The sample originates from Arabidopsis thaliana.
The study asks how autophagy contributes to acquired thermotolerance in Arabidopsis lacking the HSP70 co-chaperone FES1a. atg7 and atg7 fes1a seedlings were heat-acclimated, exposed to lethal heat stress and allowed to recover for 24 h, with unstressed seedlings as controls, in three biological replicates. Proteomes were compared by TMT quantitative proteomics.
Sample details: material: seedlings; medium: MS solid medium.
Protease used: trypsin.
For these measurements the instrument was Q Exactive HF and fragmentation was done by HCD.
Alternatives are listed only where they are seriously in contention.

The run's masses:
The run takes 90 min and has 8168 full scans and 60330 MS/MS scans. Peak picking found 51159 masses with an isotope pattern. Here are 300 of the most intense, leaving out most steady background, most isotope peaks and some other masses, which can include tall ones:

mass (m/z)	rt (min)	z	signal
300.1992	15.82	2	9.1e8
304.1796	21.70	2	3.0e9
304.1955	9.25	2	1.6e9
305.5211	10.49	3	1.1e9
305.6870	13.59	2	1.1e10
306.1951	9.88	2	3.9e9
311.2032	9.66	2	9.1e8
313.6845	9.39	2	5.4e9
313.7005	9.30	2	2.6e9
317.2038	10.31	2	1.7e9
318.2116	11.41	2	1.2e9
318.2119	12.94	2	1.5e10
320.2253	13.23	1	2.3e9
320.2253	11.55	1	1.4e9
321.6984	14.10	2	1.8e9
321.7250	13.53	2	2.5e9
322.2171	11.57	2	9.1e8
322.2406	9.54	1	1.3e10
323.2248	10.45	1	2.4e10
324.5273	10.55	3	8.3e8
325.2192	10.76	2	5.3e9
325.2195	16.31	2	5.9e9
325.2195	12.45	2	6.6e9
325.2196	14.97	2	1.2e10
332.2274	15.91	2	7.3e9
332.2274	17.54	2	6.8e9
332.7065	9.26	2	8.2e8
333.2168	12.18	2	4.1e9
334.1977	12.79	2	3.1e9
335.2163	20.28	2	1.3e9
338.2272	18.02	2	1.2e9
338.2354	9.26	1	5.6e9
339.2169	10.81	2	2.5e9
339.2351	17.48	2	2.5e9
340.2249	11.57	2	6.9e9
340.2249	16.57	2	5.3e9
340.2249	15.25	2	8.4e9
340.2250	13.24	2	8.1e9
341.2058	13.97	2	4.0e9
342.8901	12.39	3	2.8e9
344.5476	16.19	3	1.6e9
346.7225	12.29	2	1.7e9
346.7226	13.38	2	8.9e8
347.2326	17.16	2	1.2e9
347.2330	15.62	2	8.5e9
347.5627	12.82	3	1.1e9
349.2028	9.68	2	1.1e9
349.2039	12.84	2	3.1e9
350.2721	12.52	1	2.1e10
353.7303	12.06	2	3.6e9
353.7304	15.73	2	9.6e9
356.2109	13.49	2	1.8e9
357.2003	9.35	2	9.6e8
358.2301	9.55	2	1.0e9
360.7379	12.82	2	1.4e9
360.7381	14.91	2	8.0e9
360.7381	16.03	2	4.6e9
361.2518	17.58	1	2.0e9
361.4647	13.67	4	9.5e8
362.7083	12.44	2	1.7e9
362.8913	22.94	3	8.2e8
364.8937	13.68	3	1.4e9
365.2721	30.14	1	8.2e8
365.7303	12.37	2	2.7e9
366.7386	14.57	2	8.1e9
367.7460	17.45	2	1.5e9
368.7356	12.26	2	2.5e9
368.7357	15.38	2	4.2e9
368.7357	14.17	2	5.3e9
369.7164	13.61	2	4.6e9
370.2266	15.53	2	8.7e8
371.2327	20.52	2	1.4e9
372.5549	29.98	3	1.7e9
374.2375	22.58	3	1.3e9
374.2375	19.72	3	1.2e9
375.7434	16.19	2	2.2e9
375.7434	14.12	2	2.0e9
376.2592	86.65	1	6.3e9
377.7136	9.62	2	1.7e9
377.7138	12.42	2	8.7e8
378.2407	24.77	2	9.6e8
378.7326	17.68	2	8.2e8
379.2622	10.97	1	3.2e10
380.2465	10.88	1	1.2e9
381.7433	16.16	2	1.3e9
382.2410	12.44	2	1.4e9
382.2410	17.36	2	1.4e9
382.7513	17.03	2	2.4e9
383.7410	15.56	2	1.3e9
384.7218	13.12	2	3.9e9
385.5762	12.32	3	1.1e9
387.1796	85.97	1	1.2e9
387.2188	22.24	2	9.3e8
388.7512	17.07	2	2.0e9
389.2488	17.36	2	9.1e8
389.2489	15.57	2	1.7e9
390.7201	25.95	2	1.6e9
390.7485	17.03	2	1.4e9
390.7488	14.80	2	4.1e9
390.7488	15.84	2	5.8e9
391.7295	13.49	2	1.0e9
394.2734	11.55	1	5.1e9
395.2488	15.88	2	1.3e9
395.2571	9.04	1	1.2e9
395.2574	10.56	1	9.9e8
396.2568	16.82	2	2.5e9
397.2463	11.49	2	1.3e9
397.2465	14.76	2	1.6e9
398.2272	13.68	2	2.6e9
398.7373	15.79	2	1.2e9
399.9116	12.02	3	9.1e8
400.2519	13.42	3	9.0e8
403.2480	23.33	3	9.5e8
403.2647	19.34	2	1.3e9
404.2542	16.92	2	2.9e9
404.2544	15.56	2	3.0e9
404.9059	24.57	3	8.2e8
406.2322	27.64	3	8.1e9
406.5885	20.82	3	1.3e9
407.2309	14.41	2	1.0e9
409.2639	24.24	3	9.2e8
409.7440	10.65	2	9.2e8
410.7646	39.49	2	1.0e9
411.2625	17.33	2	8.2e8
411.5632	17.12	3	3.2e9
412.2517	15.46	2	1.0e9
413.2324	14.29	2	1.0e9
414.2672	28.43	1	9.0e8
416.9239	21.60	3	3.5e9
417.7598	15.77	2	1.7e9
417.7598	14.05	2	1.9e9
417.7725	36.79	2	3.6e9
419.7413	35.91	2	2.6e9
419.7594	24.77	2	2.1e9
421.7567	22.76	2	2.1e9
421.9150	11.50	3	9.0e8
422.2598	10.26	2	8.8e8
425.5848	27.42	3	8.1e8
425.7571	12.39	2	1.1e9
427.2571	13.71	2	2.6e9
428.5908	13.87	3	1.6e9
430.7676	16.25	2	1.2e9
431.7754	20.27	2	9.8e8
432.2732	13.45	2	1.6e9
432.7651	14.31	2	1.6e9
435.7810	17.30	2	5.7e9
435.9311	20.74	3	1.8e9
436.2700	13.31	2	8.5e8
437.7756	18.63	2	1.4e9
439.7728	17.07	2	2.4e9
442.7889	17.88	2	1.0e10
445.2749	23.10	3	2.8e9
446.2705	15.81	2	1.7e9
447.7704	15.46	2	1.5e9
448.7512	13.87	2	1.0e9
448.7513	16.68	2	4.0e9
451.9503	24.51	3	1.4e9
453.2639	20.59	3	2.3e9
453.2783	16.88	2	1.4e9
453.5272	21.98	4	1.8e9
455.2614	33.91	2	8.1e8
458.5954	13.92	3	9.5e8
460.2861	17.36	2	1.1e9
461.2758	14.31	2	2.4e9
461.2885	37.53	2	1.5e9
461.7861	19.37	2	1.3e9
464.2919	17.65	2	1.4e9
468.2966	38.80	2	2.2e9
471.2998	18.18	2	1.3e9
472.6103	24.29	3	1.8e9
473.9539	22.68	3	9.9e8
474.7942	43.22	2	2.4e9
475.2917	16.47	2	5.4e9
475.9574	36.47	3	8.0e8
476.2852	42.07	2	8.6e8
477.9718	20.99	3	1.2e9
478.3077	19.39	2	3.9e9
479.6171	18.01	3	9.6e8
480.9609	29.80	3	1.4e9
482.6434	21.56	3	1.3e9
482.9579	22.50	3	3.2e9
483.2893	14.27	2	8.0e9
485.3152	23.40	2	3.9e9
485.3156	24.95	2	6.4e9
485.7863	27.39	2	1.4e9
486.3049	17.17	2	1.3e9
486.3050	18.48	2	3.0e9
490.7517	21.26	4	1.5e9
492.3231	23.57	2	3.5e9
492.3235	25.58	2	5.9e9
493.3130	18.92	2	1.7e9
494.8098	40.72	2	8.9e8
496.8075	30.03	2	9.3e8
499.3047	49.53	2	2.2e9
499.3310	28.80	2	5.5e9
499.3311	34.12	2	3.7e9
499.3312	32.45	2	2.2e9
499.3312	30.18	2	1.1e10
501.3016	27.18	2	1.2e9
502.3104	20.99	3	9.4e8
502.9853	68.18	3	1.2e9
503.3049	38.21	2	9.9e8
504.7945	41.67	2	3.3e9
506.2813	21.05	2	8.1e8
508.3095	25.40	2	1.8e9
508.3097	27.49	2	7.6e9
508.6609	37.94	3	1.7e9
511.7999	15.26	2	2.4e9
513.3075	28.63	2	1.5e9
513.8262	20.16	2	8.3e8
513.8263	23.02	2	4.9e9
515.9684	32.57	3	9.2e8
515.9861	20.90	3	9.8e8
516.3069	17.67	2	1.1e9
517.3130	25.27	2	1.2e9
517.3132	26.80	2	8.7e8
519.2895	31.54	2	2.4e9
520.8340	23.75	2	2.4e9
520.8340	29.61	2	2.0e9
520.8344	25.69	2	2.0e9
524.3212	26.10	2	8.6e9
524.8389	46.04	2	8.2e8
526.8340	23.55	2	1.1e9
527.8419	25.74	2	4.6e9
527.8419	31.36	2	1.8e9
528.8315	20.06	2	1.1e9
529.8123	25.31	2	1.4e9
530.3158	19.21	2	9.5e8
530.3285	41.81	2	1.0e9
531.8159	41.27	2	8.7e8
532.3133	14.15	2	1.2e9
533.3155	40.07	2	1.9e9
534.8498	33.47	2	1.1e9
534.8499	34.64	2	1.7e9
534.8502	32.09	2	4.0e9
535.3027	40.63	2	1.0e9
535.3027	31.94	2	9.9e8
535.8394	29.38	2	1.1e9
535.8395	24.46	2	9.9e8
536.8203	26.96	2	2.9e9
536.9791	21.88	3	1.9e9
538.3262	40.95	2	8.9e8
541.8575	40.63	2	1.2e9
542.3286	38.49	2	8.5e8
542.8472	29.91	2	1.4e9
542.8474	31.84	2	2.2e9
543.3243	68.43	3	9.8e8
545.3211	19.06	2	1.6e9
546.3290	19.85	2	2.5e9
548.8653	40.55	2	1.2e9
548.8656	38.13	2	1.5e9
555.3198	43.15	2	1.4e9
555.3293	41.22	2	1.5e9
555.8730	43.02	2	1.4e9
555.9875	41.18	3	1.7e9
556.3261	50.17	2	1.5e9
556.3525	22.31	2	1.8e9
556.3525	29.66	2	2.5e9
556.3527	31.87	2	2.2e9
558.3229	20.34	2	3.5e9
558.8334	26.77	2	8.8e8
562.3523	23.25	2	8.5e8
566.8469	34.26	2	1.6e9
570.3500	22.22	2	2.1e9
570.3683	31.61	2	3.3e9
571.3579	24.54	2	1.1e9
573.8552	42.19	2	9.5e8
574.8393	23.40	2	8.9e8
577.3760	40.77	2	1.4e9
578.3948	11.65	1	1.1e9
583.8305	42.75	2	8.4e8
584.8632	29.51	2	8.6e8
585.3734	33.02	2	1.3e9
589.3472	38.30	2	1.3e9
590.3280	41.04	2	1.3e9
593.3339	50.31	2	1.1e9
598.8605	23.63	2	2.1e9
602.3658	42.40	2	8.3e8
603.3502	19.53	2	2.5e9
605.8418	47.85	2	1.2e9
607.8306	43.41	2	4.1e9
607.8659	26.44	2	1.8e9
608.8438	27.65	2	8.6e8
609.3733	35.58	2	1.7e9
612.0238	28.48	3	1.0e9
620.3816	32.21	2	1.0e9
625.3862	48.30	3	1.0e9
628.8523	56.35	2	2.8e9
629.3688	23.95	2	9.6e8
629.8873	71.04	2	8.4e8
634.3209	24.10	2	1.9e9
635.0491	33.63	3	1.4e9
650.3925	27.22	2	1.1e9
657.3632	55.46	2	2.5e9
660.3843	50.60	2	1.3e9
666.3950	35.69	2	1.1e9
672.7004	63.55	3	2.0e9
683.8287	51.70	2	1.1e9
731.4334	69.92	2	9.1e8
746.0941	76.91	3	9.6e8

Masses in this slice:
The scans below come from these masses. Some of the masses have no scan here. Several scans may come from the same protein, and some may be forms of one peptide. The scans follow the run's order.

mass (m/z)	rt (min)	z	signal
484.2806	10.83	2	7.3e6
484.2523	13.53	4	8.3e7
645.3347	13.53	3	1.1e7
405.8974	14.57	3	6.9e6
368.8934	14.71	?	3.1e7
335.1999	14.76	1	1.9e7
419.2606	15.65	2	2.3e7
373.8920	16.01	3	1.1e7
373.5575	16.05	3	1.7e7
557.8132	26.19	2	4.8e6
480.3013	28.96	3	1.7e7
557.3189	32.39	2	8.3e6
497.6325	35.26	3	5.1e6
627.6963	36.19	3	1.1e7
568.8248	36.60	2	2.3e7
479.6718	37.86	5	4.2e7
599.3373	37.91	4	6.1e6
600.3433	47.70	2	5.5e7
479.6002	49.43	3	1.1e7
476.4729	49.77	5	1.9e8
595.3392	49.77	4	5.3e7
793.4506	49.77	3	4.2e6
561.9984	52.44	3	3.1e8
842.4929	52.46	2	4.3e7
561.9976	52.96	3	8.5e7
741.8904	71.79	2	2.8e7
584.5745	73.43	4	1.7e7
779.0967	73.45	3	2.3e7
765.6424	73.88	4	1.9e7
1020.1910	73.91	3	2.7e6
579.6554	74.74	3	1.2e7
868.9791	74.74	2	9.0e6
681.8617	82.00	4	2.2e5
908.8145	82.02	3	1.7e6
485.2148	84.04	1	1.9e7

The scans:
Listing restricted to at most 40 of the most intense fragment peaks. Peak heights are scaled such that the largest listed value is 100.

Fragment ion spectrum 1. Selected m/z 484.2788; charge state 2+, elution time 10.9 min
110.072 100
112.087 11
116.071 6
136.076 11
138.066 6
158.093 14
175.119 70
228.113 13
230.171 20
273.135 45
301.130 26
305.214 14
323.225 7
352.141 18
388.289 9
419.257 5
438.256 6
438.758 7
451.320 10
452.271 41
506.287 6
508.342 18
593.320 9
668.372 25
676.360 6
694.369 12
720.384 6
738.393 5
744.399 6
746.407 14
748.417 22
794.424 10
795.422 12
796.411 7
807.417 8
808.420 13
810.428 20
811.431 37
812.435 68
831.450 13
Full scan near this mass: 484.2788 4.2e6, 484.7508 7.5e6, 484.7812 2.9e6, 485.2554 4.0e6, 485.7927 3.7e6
Matched peaks: y1 (175.12), b3 (506.29), b4 (593.32), b5 (694.37), y1-NH3 (158.09), b5-H2O (676.36), Imm-R-NH3 (112.09), cleaved tag (305.21)
Candidate: [TMTpro]-SGGSTVR
Certainty: 98%
Protein: Acid beta-fructofuranosidase 4, vacuolar (BFRUCT4, Q39041)

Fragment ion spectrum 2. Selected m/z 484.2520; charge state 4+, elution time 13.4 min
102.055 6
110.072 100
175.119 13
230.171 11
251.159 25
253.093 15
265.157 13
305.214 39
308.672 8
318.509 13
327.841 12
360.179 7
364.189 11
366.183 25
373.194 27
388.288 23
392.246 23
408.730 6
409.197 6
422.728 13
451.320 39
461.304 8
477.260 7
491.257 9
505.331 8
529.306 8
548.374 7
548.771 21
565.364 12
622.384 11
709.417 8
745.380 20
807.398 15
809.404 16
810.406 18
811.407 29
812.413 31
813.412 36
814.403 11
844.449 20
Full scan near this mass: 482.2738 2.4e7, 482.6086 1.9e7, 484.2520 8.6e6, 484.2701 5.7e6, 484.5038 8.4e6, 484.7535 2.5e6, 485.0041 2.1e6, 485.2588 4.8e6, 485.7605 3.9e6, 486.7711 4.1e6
Matched peaks: y1 (451.32), y2 (565.36), y3 (622.38), y4 (709.42), y7+++ (364.19), b1 (392.25), b2 (529.31), b2++ (265.16), b3++ (308.67), b4 (745.38), b4++ (373.19), b5 (844.45), b5++ (422.73), b6++ (491.26), b6+++ (327.84), b7++ (548.77), b7+++ (366.18), b8+++ (409.20), int. HD (253.09), Imm-E (102.06), Imm-H (110.07), cleaved tag (305.21)
Candidate: [TMTpro]-SHSEVHDESGNK[TMTpro]
Certainty: 99%
Protein: Aminomethyltransferase, mitochondrial (GDCST, O65396)

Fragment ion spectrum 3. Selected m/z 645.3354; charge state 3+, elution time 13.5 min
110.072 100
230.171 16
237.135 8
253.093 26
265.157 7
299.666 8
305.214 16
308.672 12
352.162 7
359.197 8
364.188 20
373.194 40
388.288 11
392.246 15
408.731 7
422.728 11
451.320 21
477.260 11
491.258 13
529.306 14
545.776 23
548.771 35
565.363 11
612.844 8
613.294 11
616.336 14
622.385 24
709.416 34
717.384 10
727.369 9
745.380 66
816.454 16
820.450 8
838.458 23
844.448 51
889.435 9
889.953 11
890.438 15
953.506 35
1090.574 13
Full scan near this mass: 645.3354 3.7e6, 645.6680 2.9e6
Same neutral mass as scan 2, in a different charge state and at about the same time. The peaks in common include that scan's b5, b5++, b6++, b7++, y1, y2, y3 and y4.
Matched peaks: y1 (451.32), y2 (565.36), y3 (622.39), y4 (709.42), y5 (838.46), y7++ (545.78), b1 (392.25), b2 (529.31), b2++ (265.16), b3 (616.34), b3++ (308.67), b4 (745.38), b4++ (373.19), b5 (844.45), b5++ (422.73), b6++ (491.26), b7++ (548.77), b8++ (613.29), y5-H2O (820.45), b3-H2O++ (299.67), b4-H2O (727.37), b4-H2O++ (364.19), a4 (717.38), a5 (816.45), int. VH (237.14), int. HD (253.09), int. VHD (352.16), Imm-H (110.07), cleaved tag (305.21)
Candidate: [TMTpro]-SHSEVHDESGNK[TMTpro]
Certainty: 99%
Protein: Aminomethyltransferase, mitochondrial (GDCST, O65396)

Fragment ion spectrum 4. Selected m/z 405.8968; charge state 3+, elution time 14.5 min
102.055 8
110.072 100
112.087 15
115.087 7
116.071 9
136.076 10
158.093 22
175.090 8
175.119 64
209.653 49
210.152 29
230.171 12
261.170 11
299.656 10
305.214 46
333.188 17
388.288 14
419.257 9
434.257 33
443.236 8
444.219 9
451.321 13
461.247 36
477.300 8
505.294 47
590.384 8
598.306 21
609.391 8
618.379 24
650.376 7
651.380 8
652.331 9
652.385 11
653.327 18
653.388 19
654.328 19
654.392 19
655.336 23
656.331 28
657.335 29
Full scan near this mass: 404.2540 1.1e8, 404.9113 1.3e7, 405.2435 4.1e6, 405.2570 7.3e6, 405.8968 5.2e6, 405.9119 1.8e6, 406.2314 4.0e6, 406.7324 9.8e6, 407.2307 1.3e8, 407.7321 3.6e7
Matched peaks: y1 (175.12), y3 (333.19), y4 (461.25), y5 (598.31), y5++ (299.66), b1 (434.26), b2 (505.29), b3 (618.38), y1-NH3 (158.09), y4-H2O (443.24), y4-NH3 (444.22), a2 (477.30), a3 (590.38), Imm-E (102.06), Imm-H (110.07), Imm-R-NH3 (112.09), cleaved tag (305.21)
Candidate: [TMTpro]-EALHQASR
Certainty: 99%
Protein: DNA-directed RNA polymerase subunit alpha (rpoA, P56762)

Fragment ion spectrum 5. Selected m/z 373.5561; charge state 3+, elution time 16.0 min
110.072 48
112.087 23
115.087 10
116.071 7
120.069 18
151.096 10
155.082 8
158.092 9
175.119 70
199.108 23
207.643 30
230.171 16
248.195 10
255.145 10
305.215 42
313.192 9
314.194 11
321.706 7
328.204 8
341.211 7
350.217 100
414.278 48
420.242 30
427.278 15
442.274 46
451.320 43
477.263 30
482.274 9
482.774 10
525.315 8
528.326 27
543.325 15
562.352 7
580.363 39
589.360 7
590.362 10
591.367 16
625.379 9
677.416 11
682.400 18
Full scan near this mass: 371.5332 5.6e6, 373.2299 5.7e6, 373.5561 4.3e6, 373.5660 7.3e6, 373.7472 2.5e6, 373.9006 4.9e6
Matched peaks: y1 (175.12), y5++ (321.71), y6++ (350.22), b1 (420.24), b2 (477.26), y1-NH3 (158.09), y2-NH3 (314.19), y3-NH3 (427.28), y4-NH3 (528.33), y5-NH3 (625.38), y5-NH3++ (313.19), y6-NH3 (682.40), y6-H2O++ (341.21), Imm-R-NH3 (112.09), cleaved tag (305.22)
Candidate: [TMTpro]-DGPTIRR
Certainty: 55%
Protein: Aminomethyltransferase, mitochondrial (GDCST, O65396), if the peptide is right

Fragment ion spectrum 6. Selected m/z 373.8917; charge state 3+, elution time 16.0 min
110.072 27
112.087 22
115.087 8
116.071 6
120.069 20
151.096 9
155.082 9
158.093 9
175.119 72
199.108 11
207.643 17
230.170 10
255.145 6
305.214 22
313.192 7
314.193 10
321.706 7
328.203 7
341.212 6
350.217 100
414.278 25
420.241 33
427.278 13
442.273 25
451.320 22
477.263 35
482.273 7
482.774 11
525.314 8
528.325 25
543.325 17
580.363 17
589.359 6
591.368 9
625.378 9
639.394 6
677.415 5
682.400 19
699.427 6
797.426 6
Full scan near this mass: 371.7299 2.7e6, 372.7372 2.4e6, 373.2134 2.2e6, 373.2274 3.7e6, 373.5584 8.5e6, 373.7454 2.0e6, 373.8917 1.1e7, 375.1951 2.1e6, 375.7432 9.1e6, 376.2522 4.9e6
Matched peaks: y1 (175.12), y5++ (321.71), y6 (699.43), y6++ (350.22), b1 (420.24), b2 (477.26), y1-NH3 (158.09), y2-NH3 (314.19), y3-NH3 (427.28), y4-NH3 (528.33), y5-NH3 (625.38), y5-NH3++ (313.19), y6-NH3 (682.40), y6-H2O++ (341.21), int. GP (155.08), int. PT (199.11), Imm-R-NH3 (112.09), cleaved tag (305.21)
Candidate: [TMTpro]-DGPTIRR with an M+1 precursor
Certainty: 95%
Protein: Aminomethyltransferase, mitochondrial (GDCST, O65396)

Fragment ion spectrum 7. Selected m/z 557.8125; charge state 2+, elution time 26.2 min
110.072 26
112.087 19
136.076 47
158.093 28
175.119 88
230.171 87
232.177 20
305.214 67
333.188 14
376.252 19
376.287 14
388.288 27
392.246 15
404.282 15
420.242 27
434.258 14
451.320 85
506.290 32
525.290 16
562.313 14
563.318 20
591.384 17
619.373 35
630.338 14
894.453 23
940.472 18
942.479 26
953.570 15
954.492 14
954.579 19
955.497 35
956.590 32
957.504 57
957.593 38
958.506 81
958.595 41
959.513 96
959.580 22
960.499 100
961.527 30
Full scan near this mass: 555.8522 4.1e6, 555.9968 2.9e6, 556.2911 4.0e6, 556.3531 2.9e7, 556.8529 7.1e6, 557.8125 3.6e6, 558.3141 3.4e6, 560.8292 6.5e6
Matched peaks: y1 (175.12), y3 (333.19), b1 (392.25), b2 (506.29), b3 (619.37), y1-NH3 (158.09), a3 (591.38), Imm-R-NH3 (112.09), Imm-Y (136.08), cleaved tag (305.21)
Candidate: [TMTpro]-SNLYGTR
Certainty: 98%
Protein: DNA-directed RNA polymerase subunit alpha (rpoA, P56762)

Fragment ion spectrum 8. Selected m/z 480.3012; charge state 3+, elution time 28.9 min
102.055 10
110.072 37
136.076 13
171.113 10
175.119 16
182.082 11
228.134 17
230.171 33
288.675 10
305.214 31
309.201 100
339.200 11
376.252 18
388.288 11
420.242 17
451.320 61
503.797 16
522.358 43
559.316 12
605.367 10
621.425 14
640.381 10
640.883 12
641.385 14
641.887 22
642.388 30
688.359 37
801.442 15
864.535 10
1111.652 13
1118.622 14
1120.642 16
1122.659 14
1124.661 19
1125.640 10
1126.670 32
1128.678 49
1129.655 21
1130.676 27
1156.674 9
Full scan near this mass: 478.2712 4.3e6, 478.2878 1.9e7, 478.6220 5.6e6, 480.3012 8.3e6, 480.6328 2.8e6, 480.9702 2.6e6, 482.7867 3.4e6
Matched peaks: y1 (451.32), y2 (522.36), y3 (621.43), b1 (420.24), b2++ (288.68), b2-NH3 (559.32), b3-NH3 (688.36), b4-NH3 (801.44), Imm-E (102.06), cleaved tag (305.21)
Candidate: [TMTpro]-DREIVAK[TMTpro]
Certainty: 99%
Protein: Glycerol-3-phosphate acyltransferase 9 (GPAT9, Q8GWG0)

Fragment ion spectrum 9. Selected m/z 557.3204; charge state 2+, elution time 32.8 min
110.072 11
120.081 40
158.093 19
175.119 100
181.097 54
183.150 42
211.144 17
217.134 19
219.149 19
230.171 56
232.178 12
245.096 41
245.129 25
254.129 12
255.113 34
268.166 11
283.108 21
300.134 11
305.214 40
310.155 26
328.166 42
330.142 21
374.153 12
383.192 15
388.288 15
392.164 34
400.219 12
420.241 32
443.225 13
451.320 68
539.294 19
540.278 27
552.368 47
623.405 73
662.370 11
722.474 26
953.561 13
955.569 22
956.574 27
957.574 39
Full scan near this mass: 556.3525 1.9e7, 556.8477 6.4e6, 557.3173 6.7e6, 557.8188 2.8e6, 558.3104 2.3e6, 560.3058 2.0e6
Matched peaks: y1 (451.32), y2 (552.37), y3 (623.41), y4 (722.47), b2 (245.10), b3 (392.16), b2-CH4SO (181.10), b3-CH4SO (328.17), b3-H2O (374.15), Imm-F (120.08), cleaved tag (305.21)
Candidate: M[Oxidation]PFVATK[TMTpro]
Certainty: 99%
Protein: Aminomethyltransferase, mitochondrial (GDCST, O65396)

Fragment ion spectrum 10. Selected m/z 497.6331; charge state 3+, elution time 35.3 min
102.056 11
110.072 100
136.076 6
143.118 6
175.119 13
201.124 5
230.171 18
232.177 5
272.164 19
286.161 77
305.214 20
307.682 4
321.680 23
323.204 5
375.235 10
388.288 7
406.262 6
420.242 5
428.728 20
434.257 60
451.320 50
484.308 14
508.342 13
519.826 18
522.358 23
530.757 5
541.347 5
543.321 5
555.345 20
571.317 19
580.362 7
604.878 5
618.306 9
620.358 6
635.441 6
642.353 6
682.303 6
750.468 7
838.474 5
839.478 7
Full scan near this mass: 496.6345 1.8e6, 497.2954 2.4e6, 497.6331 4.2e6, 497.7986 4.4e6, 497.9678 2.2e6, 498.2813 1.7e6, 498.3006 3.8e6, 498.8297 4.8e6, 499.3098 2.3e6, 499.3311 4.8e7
Matched peaks: y1 (451.32), y2 (522.36), y3 (635.44), y4 (750.47), b1 (434.26), b2 (571.32), b2++ (286.16), b3 (642.35), b3++ (321.68), b5++ (428.73), a1 (406.26), a2 (543.32), Imm-E (102.06), Imm-H (110.07), cleaved tag (305.21)
Candidate: [TMTpro]-EHAVDLAK[TMTpro]
Certainty: 99%
Protein: Aminomethyltransferase, mitochondrial (GDCST, O65396)

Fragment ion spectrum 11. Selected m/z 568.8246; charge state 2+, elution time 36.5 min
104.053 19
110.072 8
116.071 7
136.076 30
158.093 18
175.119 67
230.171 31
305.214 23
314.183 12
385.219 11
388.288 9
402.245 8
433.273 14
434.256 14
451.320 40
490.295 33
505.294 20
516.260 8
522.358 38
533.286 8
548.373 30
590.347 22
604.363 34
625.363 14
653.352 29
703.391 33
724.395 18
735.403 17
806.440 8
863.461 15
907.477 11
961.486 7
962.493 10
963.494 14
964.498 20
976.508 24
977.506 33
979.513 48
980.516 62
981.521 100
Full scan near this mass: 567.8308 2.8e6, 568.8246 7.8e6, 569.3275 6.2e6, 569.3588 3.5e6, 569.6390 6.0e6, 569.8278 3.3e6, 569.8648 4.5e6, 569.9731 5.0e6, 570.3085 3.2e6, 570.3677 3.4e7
Matched peaks: y1 (175.12), y4 (402.25), y5 (533.29), y7 (703.39), b1 (434.26), b2 (505.29), b3 (604.36), b4 (735.40), b5 (806.44), b6 (863.46), y1-NH3 (158.09), y3-NH3 (314.18), y4-NH3 (385.22), y5-NH3 (516.26), Imm-M (104.05), cleaved tag (305.21)
Candidate: [TMTpro]-EAVMAGVR
Certainty: 99%
Protein: Thioredoxin superfamily protein (At5g14240, Q9LYA5)

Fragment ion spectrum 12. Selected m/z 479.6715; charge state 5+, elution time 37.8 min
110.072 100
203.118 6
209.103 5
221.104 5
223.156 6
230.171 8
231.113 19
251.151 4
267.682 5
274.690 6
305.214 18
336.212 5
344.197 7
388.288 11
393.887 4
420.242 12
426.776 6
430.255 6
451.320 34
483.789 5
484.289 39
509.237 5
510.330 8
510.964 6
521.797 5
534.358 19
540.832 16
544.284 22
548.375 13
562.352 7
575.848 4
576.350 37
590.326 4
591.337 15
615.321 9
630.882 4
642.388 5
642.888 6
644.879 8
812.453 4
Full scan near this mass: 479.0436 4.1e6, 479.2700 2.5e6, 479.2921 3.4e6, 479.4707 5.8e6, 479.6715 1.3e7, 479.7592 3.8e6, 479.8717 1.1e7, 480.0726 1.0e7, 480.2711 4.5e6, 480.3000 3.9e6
Matched peaks: y1 (451.32), b1 (420.24), b2++ (426.78), b3++ (484.29), b4++ (540.83), b5++ (576.35), b6++ (644.88), b6+++ (430.26), b8+++ (510.96), y2-CH4SO (534.36), int. AH (209.10), int. HI-CO (223.16), int. HI (251.15), int. HIEE (509.24), Imm-H (110.07), cleaved tag (305.21)
Candidate: [TMTpro]-DK[TMTpro]DLAHIEEHM[Oxidation]K[TMTpro]
Certainty: 99%
Protein: Aminomethyltransferase, mitochondrial (GDCST, O65396)

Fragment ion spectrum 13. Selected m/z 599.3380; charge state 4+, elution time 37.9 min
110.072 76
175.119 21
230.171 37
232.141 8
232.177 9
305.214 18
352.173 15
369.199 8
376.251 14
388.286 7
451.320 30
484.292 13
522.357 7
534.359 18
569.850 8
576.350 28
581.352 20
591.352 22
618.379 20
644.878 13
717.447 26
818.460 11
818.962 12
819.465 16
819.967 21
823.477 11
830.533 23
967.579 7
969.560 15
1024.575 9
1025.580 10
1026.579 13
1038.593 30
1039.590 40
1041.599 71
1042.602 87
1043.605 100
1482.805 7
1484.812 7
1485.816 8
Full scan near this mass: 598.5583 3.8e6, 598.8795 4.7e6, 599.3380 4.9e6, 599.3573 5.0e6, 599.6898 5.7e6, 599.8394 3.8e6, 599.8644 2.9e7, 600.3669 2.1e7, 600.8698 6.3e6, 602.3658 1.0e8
The same neutral mass as scan 12, at another charge and at about the same time. Shared peaks include scan 12's b3++, b5++, b6++ and y1.
Matched peaks: y1 (451.32), b3 (967.58), b3++ (484.29), b5++ (576.35), b6++ (644.88), y2-CH4SO (534.36), Imm-H (110.07), cleaved tag (305.21)
Candidate: [TMTpro]-DK[TMTpro]DLAHIEEHM[Oxidation]K[TMTpro]
Certainty: 90%
Protein: Aminomethyltransferase, mitochondrial (GDCST, O65396)

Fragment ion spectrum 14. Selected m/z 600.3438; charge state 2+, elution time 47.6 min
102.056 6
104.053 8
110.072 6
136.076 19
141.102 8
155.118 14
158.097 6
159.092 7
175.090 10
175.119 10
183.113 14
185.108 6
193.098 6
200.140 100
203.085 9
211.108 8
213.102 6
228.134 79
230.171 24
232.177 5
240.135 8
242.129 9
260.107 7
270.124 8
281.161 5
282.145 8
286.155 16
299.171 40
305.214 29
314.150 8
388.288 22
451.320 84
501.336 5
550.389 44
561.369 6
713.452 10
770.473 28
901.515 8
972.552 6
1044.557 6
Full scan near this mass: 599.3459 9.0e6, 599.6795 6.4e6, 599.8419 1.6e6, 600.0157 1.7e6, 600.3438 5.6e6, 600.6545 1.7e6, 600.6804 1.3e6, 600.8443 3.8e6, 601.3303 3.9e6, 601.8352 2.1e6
Matched peaks: y1 (451.32), y2 (550.39), y3 (713.45), y4 (770.47), y5 (901.52), y6 (972.55), b2 (228.13), b3 (299.17), b2-NH3 (211.11), b3-H2O (281.16), b3-NH3 (282.15), a2 (200.14), int. AM-CO (175.09), int. AM (203.09), int. AMG (260.11), Imm-M (104.05), Imm-Y (136.08), cleaved tag (305.21)
Candidate: NIAMGYVK[TMTpro]
Certainty: 99%
Protein: Aminomethyltransferase, mitochondrial (GDCST, O65396)

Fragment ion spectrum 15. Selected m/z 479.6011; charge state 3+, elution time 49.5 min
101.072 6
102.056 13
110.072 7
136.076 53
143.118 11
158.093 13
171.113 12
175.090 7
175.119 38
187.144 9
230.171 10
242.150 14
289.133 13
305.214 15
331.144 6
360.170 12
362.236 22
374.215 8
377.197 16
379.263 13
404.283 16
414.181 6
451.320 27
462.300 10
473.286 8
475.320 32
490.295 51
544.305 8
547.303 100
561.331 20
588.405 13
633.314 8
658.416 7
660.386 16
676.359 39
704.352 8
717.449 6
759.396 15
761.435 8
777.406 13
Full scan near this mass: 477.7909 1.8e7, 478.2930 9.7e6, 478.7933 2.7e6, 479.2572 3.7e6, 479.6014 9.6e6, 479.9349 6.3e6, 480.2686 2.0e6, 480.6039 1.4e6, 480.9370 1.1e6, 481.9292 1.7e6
Matched peaks: y1 (175.12), y3 (377.20), y5 (547.30), y6 (660.39), y7 (761.44), b1 (362.24), b2 (490.30), b3 (561.33), b4 (676.36), b5 (777.41), y1-NH3 (158.09), y2-NH3 (289.13), y3-NH3 (360.17), b3-NH3 (544.31), b5-H2O (759.40), a2 (462.30), int. IG-CO (143.12), int. IG (171.11), int. GIA (242.15), Imm-Q (101.07), cleaved tag (305.21)
Candidate: [TMTpro]-GQADTIGIAMR
Certainty: 99%
Protein: DNA-directed RNA polymerase subunit alpha (rpoA, P56762)

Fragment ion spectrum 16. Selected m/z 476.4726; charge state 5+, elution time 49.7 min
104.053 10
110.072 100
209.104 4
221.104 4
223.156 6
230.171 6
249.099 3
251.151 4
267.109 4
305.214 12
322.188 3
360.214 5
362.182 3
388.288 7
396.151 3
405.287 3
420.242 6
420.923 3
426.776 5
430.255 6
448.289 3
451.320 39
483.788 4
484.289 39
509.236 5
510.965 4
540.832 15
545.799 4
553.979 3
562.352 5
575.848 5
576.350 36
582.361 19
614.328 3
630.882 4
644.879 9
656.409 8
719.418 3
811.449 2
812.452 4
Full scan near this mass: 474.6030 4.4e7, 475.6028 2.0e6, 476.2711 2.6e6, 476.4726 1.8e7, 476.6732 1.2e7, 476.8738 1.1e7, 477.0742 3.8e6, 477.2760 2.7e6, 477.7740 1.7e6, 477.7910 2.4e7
Relative to scan 12, the neutral mass is about 15.99 Da lighter. The peaks in common include scan 12's b2++, b3++, b4++, b5++, b6++, b6+++, b8+++ and y1.
Matched peaks: y1 (451.32), y2 (582.36), y3 (719.42), y3++ (360.21), y6++ (545.80), y7++ (614.33), b1 (420.24), b2++ (426.78), b3++ (484.29), b4++ (540.83), b5++ (576.35), b6++ (644.88), b6+++ (430.26), b8+++ (510.97), b9+++ (553.98), int. AH (209.10), int. HI-CO (223.16), int. EH-H2O (249.10), int. HI (251.15), int. EH (267.11), int. LAH (322.19), int. EEH (396.15), int. HIEE (509.24), Imm-M (104.05), Imm-H (110.07), cleaved tag (305.21)
Candidate: [TMTpro]-DK[TMTpro]DLAHIEEHMK[TMTpro]
Certainty: 99%
Protein: Aminomethyltransferase, mitochondrial (GDCST, O65396)

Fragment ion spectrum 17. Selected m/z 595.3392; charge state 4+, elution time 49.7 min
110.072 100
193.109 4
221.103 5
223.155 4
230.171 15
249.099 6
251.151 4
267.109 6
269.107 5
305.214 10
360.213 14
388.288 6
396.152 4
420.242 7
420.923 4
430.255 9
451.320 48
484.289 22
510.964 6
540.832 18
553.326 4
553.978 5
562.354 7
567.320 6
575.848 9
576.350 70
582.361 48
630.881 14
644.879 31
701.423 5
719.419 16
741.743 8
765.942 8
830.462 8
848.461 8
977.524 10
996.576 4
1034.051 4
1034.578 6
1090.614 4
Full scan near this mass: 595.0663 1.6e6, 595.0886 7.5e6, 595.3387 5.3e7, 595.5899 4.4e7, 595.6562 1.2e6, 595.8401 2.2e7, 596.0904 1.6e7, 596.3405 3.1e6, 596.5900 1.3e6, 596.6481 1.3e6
The same neutral mass as scan 16, at another charge and at about the same time. Recurring here: scan 16's b6++, b6+++, b8+++, b9+++, y1, y2, y3 and y3++.
Matched peaks: y1 (451.32), y2 (582.36), y3 (719.42), y3++ (360.21), y4 (848.46), b1 (420.24), b3++ (484.29), b4++ (540.83), b5++ (576.35), b6++ (644.88), b6+++ (430.26), b7++ (701.42), b8++ (765.94), b8+++ (510.96), b9++ (830.46), b9+++ (553.98), int. HI-CO (223.16), int. EH-H2O (249.10), int. HI (251.15), int. EH (267.11), int. HM (269.11), int. EEH (396.15), Imm-H (110.07), cleaved tag (305.21)
Candidate: [TMTpro]-DK[TMTpro]DLAHIEEHMK[TMTpro]
Certainty: 99%
Protein: Aminomethyltransferase, mitochondrial (GDCST, O65396)

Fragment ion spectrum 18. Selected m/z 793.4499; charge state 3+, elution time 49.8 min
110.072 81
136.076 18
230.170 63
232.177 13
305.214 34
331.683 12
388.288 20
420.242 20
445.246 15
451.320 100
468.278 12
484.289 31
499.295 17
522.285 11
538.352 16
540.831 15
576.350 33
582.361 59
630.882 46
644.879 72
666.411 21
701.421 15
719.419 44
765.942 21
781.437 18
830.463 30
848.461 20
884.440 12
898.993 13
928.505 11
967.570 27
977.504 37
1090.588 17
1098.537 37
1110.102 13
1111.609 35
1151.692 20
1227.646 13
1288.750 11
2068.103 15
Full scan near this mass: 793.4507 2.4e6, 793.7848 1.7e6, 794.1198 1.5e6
Same neutral mass as scan 17, in a different charge state and at about the same time. The peaks in common include scan 17's b6++, b7++, b8++, b9++, y1, y2, y3 and y4.
Matched peaks: y1 (451.32), y2 (582.36), y3 (719.42), y4 (848.46), y5 (977.50), y6 (1090.59), y7 (1227.65), b1 (420.24), b3 (967.57), b3++ (484.29), b4++ (540.83), b5 (1151.69), b5++ (576.35), b6 (1288.75), b6++ (644.88), b7++ (701.42), b8++ (765.94), b9++ (830.46), b10++ (898.99), Imm-H (110.07), cleaved tag (305.21)
Candidate: [TMTpro]-DK[TMTpro]DLAHIEEHMK[TMTpro]
Certainty: 99%
Protein: Aminomethyltransferase, mitochondrial (GDCST, O65396)

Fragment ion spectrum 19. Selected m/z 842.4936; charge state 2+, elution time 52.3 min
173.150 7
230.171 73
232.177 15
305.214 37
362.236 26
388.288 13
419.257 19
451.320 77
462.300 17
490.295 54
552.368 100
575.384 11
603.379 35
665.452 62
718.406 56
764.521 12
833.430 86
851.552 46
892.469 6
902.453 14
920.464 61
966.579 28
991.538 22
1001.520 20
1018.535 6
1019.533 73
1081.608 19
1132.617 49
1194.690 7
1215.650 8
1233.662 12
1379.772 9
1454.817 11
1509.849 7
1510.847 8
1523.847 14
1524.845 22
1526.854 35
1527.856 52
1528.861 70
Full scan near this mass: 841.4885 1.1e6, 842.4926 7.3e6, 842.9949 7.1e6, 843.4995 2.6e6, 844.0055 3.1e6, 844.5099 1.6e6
Matched peaks: y1 (451.32), y2 (552.37), y3 (665.45), y4 (764.52), y5 (851.55), y6 (966.58), y7 (1081.61), y8 (1194.69), b1 (362.24), b2 (419.26), b3 (490.30), b4 (603.38), b5 (718.41), b6 (833.43), b7 (920.46), b8 (1019.53), b9 (1132.62), b10 (1233.66), b7-H2O (902.45), b8-H2O (1001.52), b10-H2O (1215.65), a3 (462.30), a4 (575.38), a7 (892.47), a8 (991.54), cleaved tag (305.21)
Candidate: [TMTpro]-GGAIDDSVITK[TMTpro]
Certainty: 99%
Protein: Aminomethyltransferase, mitochondrial (GDCST, O65396)

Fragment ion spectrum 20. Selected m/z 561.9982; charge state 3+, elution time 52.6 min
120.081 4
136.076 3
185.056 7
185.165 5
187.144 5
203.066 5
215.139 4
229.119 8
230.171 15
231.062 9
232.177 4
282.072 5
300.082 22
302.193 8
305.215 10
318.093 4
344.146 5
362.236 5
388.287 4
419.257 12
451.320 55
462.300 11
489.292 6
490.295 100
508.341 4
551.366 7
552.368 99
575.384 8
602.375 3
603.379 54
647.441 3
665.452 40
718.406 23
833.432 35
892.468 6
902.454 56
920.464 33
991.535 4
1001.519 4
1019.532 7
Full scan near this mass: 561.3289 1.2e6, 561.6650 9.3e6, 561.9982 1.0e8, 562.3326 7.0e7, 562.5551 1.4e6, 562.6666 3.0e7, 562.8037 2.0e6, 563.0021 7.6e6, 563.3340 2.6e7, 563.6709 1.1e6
Same neutral mass as scan 19, at another charge and at about the same time. Recurring here: scan 19's b4, b5, b6, b7, b8, y1, y2 and y3.
Matched peaks: y1 (451.32), y2 (552.37), y3 (665.45), b1 (362.24), b2 (419.26), b3 (490.30), b4 (603.38), b5 (718.41), b6 (833.43), b7 (920.46), b8 (1019.53), y3-H2O (647.44), b7-H2O (902.45), b8-H2O (1001.52), a3 (462.30), a4 (575.38), a7 (892.47), a8 (991.54), int. DS-H2O (185.06), int. IT-CO (187.14), int. DS (203.07), int. IT (215.14), int. ID (229.12), int. DD (231.06), int. DDS-H2O (300.08), int. DDS (318.09), int. IDD (344.15), cleaved tag (305.22)
Candidate: [TMTpro]-GGAIDDSVITK[TMTpro]
Certainty: 99%
Protein: Aminomethyltransferase, mitochondrial (GDCST, O65396)

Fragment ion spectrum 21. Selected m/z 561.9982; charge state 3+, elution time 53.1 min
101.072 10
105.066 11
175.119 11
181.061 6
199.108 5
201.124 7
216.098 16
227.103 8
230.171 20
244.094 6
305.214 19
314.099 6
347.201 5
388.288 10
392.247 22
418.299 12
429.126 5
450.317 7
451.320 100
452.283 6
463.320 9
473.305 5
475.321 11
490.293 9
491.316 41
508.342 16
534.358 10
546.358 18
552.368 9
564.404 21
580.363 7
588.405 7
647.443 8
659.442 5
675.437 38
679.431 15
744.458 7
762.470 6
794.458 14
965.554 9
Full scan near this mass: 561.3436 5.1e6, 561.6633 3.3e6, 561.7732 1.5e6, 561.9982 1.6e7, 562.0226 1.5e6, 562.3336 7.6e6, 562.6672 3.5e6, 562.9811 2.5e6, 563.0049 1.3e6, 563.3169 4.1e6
The same precursor as scan 20. Recurring here: scan 20's b3, y1 and y2.
Matched peaks: y1 (451.32), y2 (552.37), b3 (490.29), y2-H2O (534.36), y3-H2O (647.44), cleaved tag (305.21)
Candidate: [TMTpro]-GGAIDDSVITK[TMTpro]
Certainty: 75%
Next best: [TMTpro]-LQISEEVEK[TMTpro] with an M+1 precursor [5%]
More than one peptide fits the precursor and some of the fragments.
Protein: Aminomethyltransferase, mitochondrial (GDCST, O65396), if the peptide is right

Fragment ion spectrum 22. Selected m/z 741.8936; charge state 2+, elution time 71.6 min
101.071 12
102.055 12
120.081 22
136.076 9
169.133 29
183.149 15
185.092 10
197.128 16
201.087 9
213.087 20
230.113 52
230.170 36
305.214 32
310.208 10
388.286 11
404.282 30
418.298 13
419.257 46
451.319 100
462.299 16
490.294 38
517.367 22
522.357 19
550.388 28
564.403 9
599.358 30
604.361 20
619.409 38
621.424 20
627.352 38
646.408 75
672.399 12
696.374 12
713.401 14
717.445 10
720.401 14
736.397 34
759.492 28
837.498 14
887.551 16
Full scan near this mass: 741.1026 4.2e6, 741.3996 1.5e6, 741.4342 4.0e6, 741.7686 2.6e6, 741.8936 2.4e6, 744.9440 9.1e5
Matched peaks: y2 (230.11), b1 (418.30), b3 (604.36), b4 (717.45), y2-NH3 (213.09), Imm-E (102.06), Imm-F (120.08), cleaved tag (305.21)
Candidate: [TMTpro]-IGEITSGGFSPN
Certainty: 60%
Protein: Aminomethyltransferase, mitochondrial (GDCST, O65396), if the peptide is right

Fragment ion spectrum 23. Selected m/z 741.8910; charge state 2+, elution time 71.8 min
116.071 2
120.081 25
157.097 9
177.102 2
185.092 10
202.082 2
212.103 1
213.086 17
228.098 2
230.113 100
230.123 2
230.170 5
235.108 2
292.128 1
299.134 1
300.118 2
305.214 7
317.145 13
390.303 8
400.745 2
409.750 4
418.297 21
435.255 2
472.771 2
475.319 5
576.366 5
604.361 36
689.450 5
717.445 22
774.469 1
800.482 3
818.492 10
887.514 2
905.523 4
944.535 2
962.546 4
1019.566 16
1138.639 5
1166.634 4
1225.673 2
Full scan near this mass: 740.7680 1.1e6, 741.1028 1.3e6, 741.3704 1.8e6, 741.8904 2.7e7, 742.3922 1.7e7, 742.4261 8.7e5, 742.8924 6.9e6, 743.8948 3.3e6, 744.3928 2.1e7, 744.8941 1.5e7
Matched peaks: y2 (230.11), y3 (317.15), b1 (418.30), b2 (475.32), b3 (604.36), b4 (717.45), b5 (818.49), b6 (905.52), b7 (962.55), b8 (1019.57), b9 (1166.63), y2-H2O (212.10), y2-NH3 (213.09), y3-H2O (299.13), y3-NH3 (300.12), b5-H2O (800.48), b6-H2O (887.51), b7-H2O (944.54), a1 (390.30), a3 (576.37), a4 (689.45), a9 (1138.64), int. SP-CO (157.10), int. SP (185.09), int. SGG (202.08), int. FS (235.11), int. GFS (292.13), Imm-F (120.08), cleaved tag (305.21)
Candidate: [TMTpro]-IGEITSGGFSPN
Certainty: 99%
Protein: Aminomethyltransferase, mitochondrial (GDCST, O65396)

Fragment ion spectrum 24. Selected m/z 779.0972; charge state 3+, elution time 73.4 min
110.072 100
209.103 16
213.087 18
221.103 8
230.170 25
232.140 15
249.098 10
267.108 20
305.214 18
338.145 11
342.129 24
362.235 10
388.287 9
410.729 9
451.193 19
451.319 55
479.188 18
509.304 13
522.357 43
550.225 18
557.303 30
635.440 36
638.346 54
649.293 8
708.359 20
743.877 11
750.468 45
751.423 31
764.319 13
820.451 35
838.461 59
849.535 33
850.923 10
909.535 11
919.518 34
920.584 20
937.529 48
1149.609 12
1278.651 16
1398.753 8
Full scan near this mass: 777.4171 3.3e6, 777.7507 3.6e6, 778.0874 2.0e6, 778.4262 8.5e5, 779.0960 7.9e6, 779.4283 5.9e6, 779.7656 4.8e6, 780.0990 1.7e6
Compared with scan 10, the neutral mass is about 844.39 Da heavier. The peaks in common include that scan's y1, y2, y3 and y4. Shifted by that mass, divided by the ion's charge: that scan's b1 to 1278.65 (b9 here), b2++ to 708.36 (b10++ here), b3++ to 743.88 (b11++ here), b5++ to 850.92 (b13++ here).
Matched peaks: y1 (451.32), y2 (522.36), y3 (635.44), y4 (750.47), y5 (849.54), y10 (1398.75), b1 (362.24), b2 (509.30), b3 (638.35), b4 (751.42), b5 (838.46), b6 (937.53), b8 (1149.61), b9 (1278.65), b10++ (708.36), b11++ (743.88), b13++ (850.92), b5-H2O (820.45), b6-H2O (919.52), a6 (909.54), int. HA (209.10), int. PD (213.09), int. EH-H2O (249.10), int. EH (267.11), int. EHA (338.15), int. PDE (342.13), int. PDEH (479.19), int. PDEHA (550.23), int. PDEHAV (649.29), Imm-H (110.07), cleaved tag (305.21)
Candidate: [TMTpro]-GFEISVPDEHAVDLAK[TMTpro]
Certainty: 99%
Protein: Aminomethyltransferase, mitochondrial (GDCST, O65396)

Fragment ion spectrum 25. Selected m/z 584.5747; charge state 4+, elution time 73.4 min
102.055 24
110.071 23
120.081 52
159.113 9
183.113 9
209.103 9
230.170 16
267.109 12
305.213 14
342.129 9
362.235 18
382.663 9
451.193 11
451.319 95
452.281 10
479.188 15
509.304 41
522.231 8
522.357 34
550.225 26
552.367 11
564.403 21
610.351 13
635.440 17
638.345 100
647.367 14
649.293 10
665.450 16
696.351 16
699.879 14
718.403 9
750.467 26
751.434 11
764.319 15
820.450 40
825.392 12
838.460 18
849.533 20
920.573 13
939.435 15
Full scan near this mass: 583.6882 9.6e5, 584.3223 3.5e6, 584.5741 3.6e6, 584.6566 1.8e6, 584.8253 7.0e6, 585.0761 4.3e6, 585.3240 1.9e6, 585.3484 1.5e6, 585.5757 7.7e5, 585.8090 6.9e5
Same neutral mass as scan 24, in a different charge state and at about the same time. Recurring here: scan 24's b3, b4, b5, y1, y2, y3, y4 and y5.
Matched peaks: y1 (451.32), y2 (522.36), y3 (635.44), y4 (750.47), y5 (849.53), y6 (920.57), y10++ (699.88), b1 (362.24), b2 (509.30), b3 (638.35), b4 (751.43), b5 (838.46), y6-NH3++ (452.28), b5-H2O (820.45), a3 (610.35), int. HA (209.10), int. EH (267.11), int. PDE (342.13), int. PDEH (479.19), int. PDEHA (550.23), int. PDEHAV (649.29), Imm-E (102.06), Imm-H (110.07), Imm-F (120.08), cleaved tag (305.21)
Candidate: [TMTpro]-GFEISVPDEHAVDLAK[TMTpro]
Certainty: 99%
Protein: Aminomethyltransferase, mitochondrial (GDCST, O65396)

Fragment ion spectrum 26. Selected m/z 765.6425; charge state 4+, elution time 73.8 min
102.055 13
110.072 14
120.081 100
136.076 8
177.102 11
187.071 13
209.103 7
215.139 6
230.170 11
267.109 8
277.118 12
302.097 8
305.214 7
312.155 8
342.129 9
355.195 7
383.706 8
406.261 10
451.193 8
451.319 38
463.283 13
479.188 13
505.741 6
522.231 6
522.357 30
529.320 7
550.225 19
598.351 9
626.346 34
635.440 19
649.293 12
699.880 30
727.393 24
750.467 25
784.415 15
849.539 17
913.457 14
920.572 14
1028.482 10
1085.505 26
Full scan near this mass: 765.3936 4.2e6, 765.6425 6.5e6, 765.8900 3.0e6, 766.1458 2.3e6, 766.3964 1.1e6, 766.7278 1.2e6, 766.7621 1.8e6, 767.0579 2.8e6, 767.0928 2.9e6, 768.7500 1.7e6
Matched peaks: y1 (451.32), y2 (522.36), y3 (635.44), y4 (750.47), y5 (849.54), y6 (920.57), y7++ (529.32), y10++ (699.88), b1 (406.26), b2 (463.28), b3 (626.35), b4 (727.39), b5 (784.42), b6 (913.46), b7 (1028.48), b8 (1085.51), a3 (598.35), int. GE (187.07), int. HA (209.10), int. EH (267.11), int. FE (277.12), int. GED (302.10), int. VPD (312.16), int. PDE (342.13), int. PDEH (479.19), int. PDEHA (550.23), int. PDEHAV (649.29), Imm-E (102.06), Imm-H (110.07), Imm-F (120.08), Imm-Y (136.08), cleaved tag (305.21)
Candidate: [TMTpro]-TGYTGEDGFEISVPDEHAVDLAK[TMTpro] with an M+1 precursor
Certainty: 99%
Protein: Aminomethyltransferase, mitochondrial (GDCST, O65396)

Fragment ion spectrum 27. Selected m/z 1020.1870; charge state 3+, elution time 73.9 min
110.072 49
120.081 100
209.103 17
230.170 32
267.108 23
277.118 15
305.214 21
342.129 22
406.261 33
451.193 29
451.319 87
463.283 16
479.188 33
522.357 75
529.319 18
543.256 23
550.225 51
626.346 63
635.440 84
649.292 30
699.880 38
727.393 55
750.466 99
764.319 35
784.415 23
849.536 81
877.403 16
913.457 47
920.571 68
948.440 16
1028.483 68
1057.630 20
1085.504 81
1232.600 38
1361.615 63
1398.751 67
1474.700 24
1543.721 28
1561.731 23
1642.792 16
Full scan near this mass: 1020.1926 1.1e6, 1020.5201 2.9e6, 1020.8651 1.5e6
Compared with scan 24, this peptide measures about 723.27 Da heavier. Shared peaks include that scan's y1, y2, y3, y4, y5 and y10. Shifted by that mass: scan 24's b1 to 1085.50 (b8 here), b3 to 1361.62 (b10 here), b4 to 1474.70 (b11 here), b5 to 1561.73 (b12 here).
Matched peaks: y1 (451.32), y2 (522.36), y3 (635.44), y4 (750.47), y5 (849.54), y6 (920.57), y7 (1057.63), y7++ (529.32), y10 (1398.75), y10++ (699.88), b1 (406.26), b2 (463.28), b3 (626.35), b4 (727.39), b5 (784.42), b6 (913.46), b7 (1028.48), b8 (1085.50), b10 (1361.62), b11 (1474.70), b12 (1561.73), b12-H2O (1543.72), b13-H2O (1642.79), int. HA (209.10), int. EH (267.11), int. FE (277.12), int. PDE (342.13), int. PDEH (479.19), int. PDEHA (550.23), int. PDEHAV (649.29), Imm-H (110.07), Imm-F (120.08), cleaved tag (305.21)
Candidate: [TMTpro]-TGYTGEDGFEISVPDEHAVDLAK[TMTpro]
Certainty: 99%
Protein: Aminomethyltransferase, mitochondrial (GDCST, O65396)

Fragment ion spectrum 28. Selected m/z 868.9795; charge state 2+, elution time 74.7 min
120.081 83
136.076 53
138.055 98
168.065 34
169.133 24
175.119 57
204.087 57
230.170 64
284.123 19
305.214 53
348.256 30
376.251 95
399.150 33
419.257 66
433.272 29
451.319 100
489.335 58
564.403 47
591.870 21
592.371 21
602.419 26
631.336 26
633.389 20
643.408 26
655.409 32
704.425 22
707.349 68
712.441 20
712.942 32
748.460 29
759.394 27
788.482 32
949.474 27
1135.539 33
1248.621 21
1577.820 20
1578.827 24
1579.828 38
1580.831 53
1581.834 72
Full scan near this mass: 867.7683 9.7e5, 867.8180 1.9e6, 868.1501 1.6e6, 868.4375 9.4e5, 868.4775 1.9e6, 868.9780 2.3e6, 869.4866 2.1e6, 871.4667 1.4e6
Matched peaks: y1 (175.12), y6 (707.35), y8 (949.47), y10 (1135.54), y11 (1248.62), b1 (376.25), b2 (489.34), b3 (602.42), b5 (788.48), a1 (348.26), cleaved tag (305.21)
Candidate: [TMTpro]-ALLGEIEGTC[Carbamidomethyl]ITR
Certainty: 99%
Protein: DNA-directed RNA polymerase subunit alpha (rpoA, P56762)

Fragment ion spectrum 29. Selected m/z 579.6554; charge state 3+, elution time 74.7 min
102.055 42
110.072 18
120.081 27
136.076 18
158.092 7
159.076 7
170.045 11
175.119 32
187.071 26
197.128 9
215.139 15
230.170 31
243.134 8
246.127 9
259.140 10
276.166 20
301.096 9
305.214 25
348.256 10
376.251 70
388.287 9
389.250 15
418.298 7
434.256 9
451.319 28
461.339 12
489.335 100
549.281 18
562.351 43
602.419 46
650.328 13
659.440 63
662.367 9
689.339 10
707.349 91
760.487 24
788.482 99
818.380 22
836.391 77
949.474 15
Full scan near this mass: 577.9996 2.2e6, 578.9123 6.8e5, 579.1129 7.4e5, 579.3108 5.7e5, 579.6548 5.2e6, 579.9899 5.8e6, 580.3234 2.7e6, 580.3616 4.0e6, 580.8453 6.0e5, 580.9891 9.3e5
Same neutral mass as scan 28, at another charge and at about the same time. Recurring here: scan 28's b1, b2, b3, b5, y1, y6 and y8.
Matched peaks: y1 (175.12), y2 (276.17), y3 (389.25), y4 (549.28), y5 (650.33), y6 (707.35), y7 (836.39), y8 (949.47), b1 (376.25), b2 (489.34), b3 (602.42), b4 (659.44), b5 (788.48), y1-NH3 (158.09), y2-NH3 (259.14), y6-H2O (689.34), y7-H2O (818.38), a1 (348.26), a2 (461.34), a5 (760.49), int. GT (159.08), int. GE (187.07), int. IT-H2O (197.13), int. IT (215.14), int. EI (243.13), Imm-E (102.06), cleaved tag (305.21)
Candidate: [TMTpro]-ALLGEIEGTC[Carbamidomethyl]ITR
Certainty: 99%
Protein: DNA-directed RNA polymerase subunit alpha (rpoA, P56762)

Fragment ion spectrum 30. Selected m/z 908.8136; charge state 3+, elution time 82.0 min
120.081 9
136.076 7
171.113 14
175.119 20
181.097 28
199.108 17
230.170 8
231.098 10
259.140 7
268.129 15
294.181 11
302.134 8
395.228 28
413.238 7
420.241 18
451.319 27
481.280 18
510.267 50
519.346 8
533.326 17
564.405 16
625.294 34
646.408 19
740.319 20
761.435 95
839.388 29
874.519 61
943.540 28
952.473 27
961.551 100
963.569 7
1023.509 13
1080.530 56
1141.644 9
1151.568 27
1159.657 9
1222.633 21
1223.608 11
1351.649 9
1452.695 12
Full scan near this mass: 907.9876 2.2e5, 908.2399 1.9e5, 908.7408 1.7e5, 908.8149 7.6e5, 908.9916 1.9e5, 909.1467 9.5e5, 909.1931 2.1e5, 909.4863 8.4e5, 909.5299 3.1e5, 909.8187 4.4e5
Matched peaks: y1 (175.12), y4 (510.27), y5 (625.29), y6 (740.32), y7 (839.39), y8 (952.47), y9 (1023.51), y10 (1080.53), y11 (1151.57), y13 (1351.65), y14 (1452.70), b1 (420.24), b2 (533.33), b3 (646.41), b4 (761.44), b5 (874.52), b6 (961.55), b8 (1159.66), y2-NH3 (259.14), b6-H2O (943.54), b8-H2O (1141.64), int. PT-CO (171.11), int. PT-H2O (181.10), int. PT (199.11), int. TE (231.10), int. TEA (302.13), int. PTLT (413.24), Imm-F (120.08)
Candidate: [TMTpro]-DLLDISPTLTEAAGAIVDDSFTR
Certainty: 99%
Protein: Glycerol-3-phosphate acyltransferase 9 (GPAT9, Q8GWG0)

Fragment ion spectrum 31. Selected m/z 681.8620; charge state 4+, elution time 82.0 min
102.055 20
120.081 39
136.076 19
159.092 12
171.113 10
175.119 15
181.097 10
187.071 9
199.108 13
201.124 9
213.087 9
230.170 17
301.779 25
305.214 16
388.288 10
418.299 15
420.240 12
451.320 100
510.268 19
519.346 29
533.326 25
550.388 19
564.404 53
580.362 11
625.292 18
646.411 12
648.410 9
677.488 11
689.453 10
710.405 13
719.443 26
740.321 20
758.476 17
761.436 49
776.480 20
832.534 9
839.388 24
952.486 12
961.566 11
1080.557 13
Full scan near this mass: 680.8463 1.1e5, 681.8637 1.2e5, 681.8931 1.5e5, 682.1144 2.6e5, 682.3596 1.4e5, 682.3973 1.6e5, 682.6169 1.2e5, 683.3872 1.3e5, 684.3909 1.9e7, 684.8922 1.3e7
Same neutral mass as scan 30, in a different charge state and at about the same time. Recurring here: that scan's b2, b3, b4, y1, y4, y5, y6 and y7.
Matched peaks: y1 (175.12), y4 (510.27), y5 (625.29), y6 (740.32), y7 (839.39), b1 (420.24), b2 (533.33), b3 (646.41), b4 (761.44), Imm-E (102.06), Imm-F (120.08), cleaved tag (305.21)
Candidate: [TMTpro]-DLLDISPTLTEAAGAIVDDSFTR
Certainty: 99%
Protein: Glycerol-3-phosphate acyltransferase 9 (GPAT9, Q8GWG0)

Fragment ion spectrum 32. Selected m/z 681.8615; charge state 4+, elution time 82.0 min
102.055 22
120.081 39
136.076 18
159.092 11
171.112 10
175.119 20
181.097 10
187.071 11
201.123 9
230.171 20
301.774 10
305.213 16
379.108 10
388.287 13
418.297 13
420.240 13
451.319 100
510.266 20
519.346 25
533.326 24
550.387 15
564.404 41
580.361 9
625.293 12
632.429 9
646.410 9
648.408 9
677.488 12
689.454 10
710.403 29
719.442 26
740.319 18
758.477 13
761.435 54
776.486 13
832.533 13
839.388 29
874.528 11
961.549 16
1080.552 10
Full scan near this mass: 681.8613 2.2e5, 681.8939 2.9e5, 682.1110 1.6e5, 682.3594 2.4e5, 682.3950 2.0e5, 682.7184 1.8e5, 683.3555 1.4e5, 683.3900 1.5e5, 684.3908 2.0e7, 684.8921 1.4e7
The same precursor as scan 31 and at about the same time. The peaks in common include that scan's b2, b3, b4, y1, y4, y5, y6 and y7.
Matched peaks: y1 (175.12), y4 (510.27), y5 (625.29), y6 (740.32), y7 (839.39), b1 (420.24), b2 (533.33), b3 (646.41), b4 (761.44), b5 (874.53), b6 (961.55), Imm-E (102.06), Imm-F (120.08), cleaved tag (305.21)
Candidate: [TMTpro]-DLLDISPTLTEAAGAIVDDSFTR
Certainty: 99%
Protein: Glycerol-3-phosphate acyltransferase 9 (GPAT9, Q8GWG0)

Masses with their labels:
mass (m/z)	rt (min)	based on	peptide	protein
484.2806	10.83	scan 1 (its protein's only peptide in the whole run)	[TMTpro]-SGGSTVR	BFRUCT4 (rests on one peptide)
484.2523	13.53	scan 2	[TMTpro]-SHSEVHDESGNK[TMTpro]	GDCST
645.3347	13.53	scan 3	[TMTpro]-SHSEVHDESGNK[TMTpro]	GDCST
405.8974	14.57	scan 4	[TMTpro]-EALHQASR	rpoA
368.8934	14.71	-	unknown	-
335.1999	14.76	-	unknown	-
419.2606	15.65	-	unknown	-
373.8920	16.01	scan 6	[TMTpro]-DGPTIRR with an M+1 precursor	GDCST
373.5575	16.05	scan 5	[TMTpro]-DGPTIRR (uncertain)	GDCST, if the peptide is right
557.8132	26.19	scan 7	[TMTpro]-SNLYGTR	rpoA
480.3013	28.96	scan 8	[TMTpro]-DREIVAK[TMTpro]	GPAT9
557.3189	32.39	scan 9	M[Oxidation]PFVATK[TMTpro]	GDCST
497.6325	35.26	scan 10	[TMTpro]-EHAVDLAK[TMTpro]	GDCST
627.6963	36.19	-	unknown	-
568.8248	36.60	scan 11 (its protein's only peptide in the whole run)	[TMTpro]-EAVMAGVR	Thioredoxin superfamily protein (Q9LYA5) (rests on one peptide)
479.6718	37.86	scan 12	[TMTpro]-DK[TMTpro]DLAHIEEHM[Oxidation]K[TMTpro]	GDCST
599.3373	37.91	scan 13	[TMTpro]-DK[TMTpro]DLAHIEEHM[Oxidation]K[TMTpro]	GDCST
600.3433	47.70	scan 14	NIAMGYVK[TMTpro]	GDCST
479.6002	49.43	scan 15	[TMTpro]-GQADTIGIAMR	rpoA
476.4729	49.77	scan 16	[TMTpro]-DK[TMTpro]DLAHIEEHMK[TMTpro]	GDCST
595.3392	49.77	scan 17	[TMTpro]-DK[TMTpro]DLAHIEEHMK[TMTpro]	GDCST
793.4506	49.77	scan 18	[TMTpro]-DK[TMTpro]DLAHIEEHMK[TMTpro]	GDCST
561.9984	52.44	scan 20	[TMTpro]-GGAIDDSVITK[TMTpro]	GDCST
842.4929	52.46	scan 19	[TMTpro]-GGAIDDSVITK[TMTpro]	GDCST
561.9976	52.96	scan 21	[TMTpro]-GGAIDDSVITK[TMTpro] (uncertain)	GDCST, if the peptide is right
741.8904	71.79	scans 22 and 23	[TMTpro]-IGEITSGGFSPN	GDCST
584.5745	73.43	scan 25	[TMTpro]-GFEISVPDEHAVDLAK[TMTpro]	GDCST
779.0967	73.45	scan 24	[TMTpro]-GFEISVPDEHAVDLAK[TMTpro]	GDCST
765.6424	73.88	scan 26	[TMTpro]-TGYTGEDGFEISVPDEHAVDLAK[TMTpro] with an M+1 precursor	GDCST
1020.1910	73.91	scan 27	[TMTpro]-TGYTGEDGFEISVPDEHAVDLAK[TMTpro]	GDCST
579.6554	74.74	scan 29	[TMTpro]-ALLGEIEGTC[Carbamidomethyl]ITR	rpoA
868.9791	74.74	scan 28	[TMTpro]-ALLGEIEGTC[Carbamidomethyl]ITR	rpoA
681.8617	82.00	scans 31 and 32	[TMTpro]-DLLDISPTLTEAAGAIVDDSFTR	GPAT9
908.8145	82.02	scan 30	[TMTpro]-DLLDISPTLTEAAGAIVDDSFTR	GPAT9
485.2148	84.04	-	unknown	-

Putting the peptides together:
- Scans 2, 3, 6, 9, 10, 12, 13, 14, 16, 17, 18, 19, 20, 23, 24, 25, 26 and 27: 10 peptides of Aminomethyltransferase, mitochondrial (GDCST, O65396). These scans cover residues 127-137, 153-164, 226-248, 319-325, 337-360, 364-371 and 397-403 of its 408 residues. Scans 5, 21 and 22 may belong here too.
- Scans 4, 7, 15, 28 and 29: 4 peptides of DNA-directed RNA polymerase subunit alpha (rpoA, P56762). These scans cover residues 40-50, 52-64, 98-104 and 213-220 of its 329 residues.
- Scans 8, 30, 31 and 32: 2 peptides of Glycerol-3-phosphate acyltransferase 9 (GPAT9, Q8GWG0). These scans cover residues 43-65 and 220-226 of its 376 residues.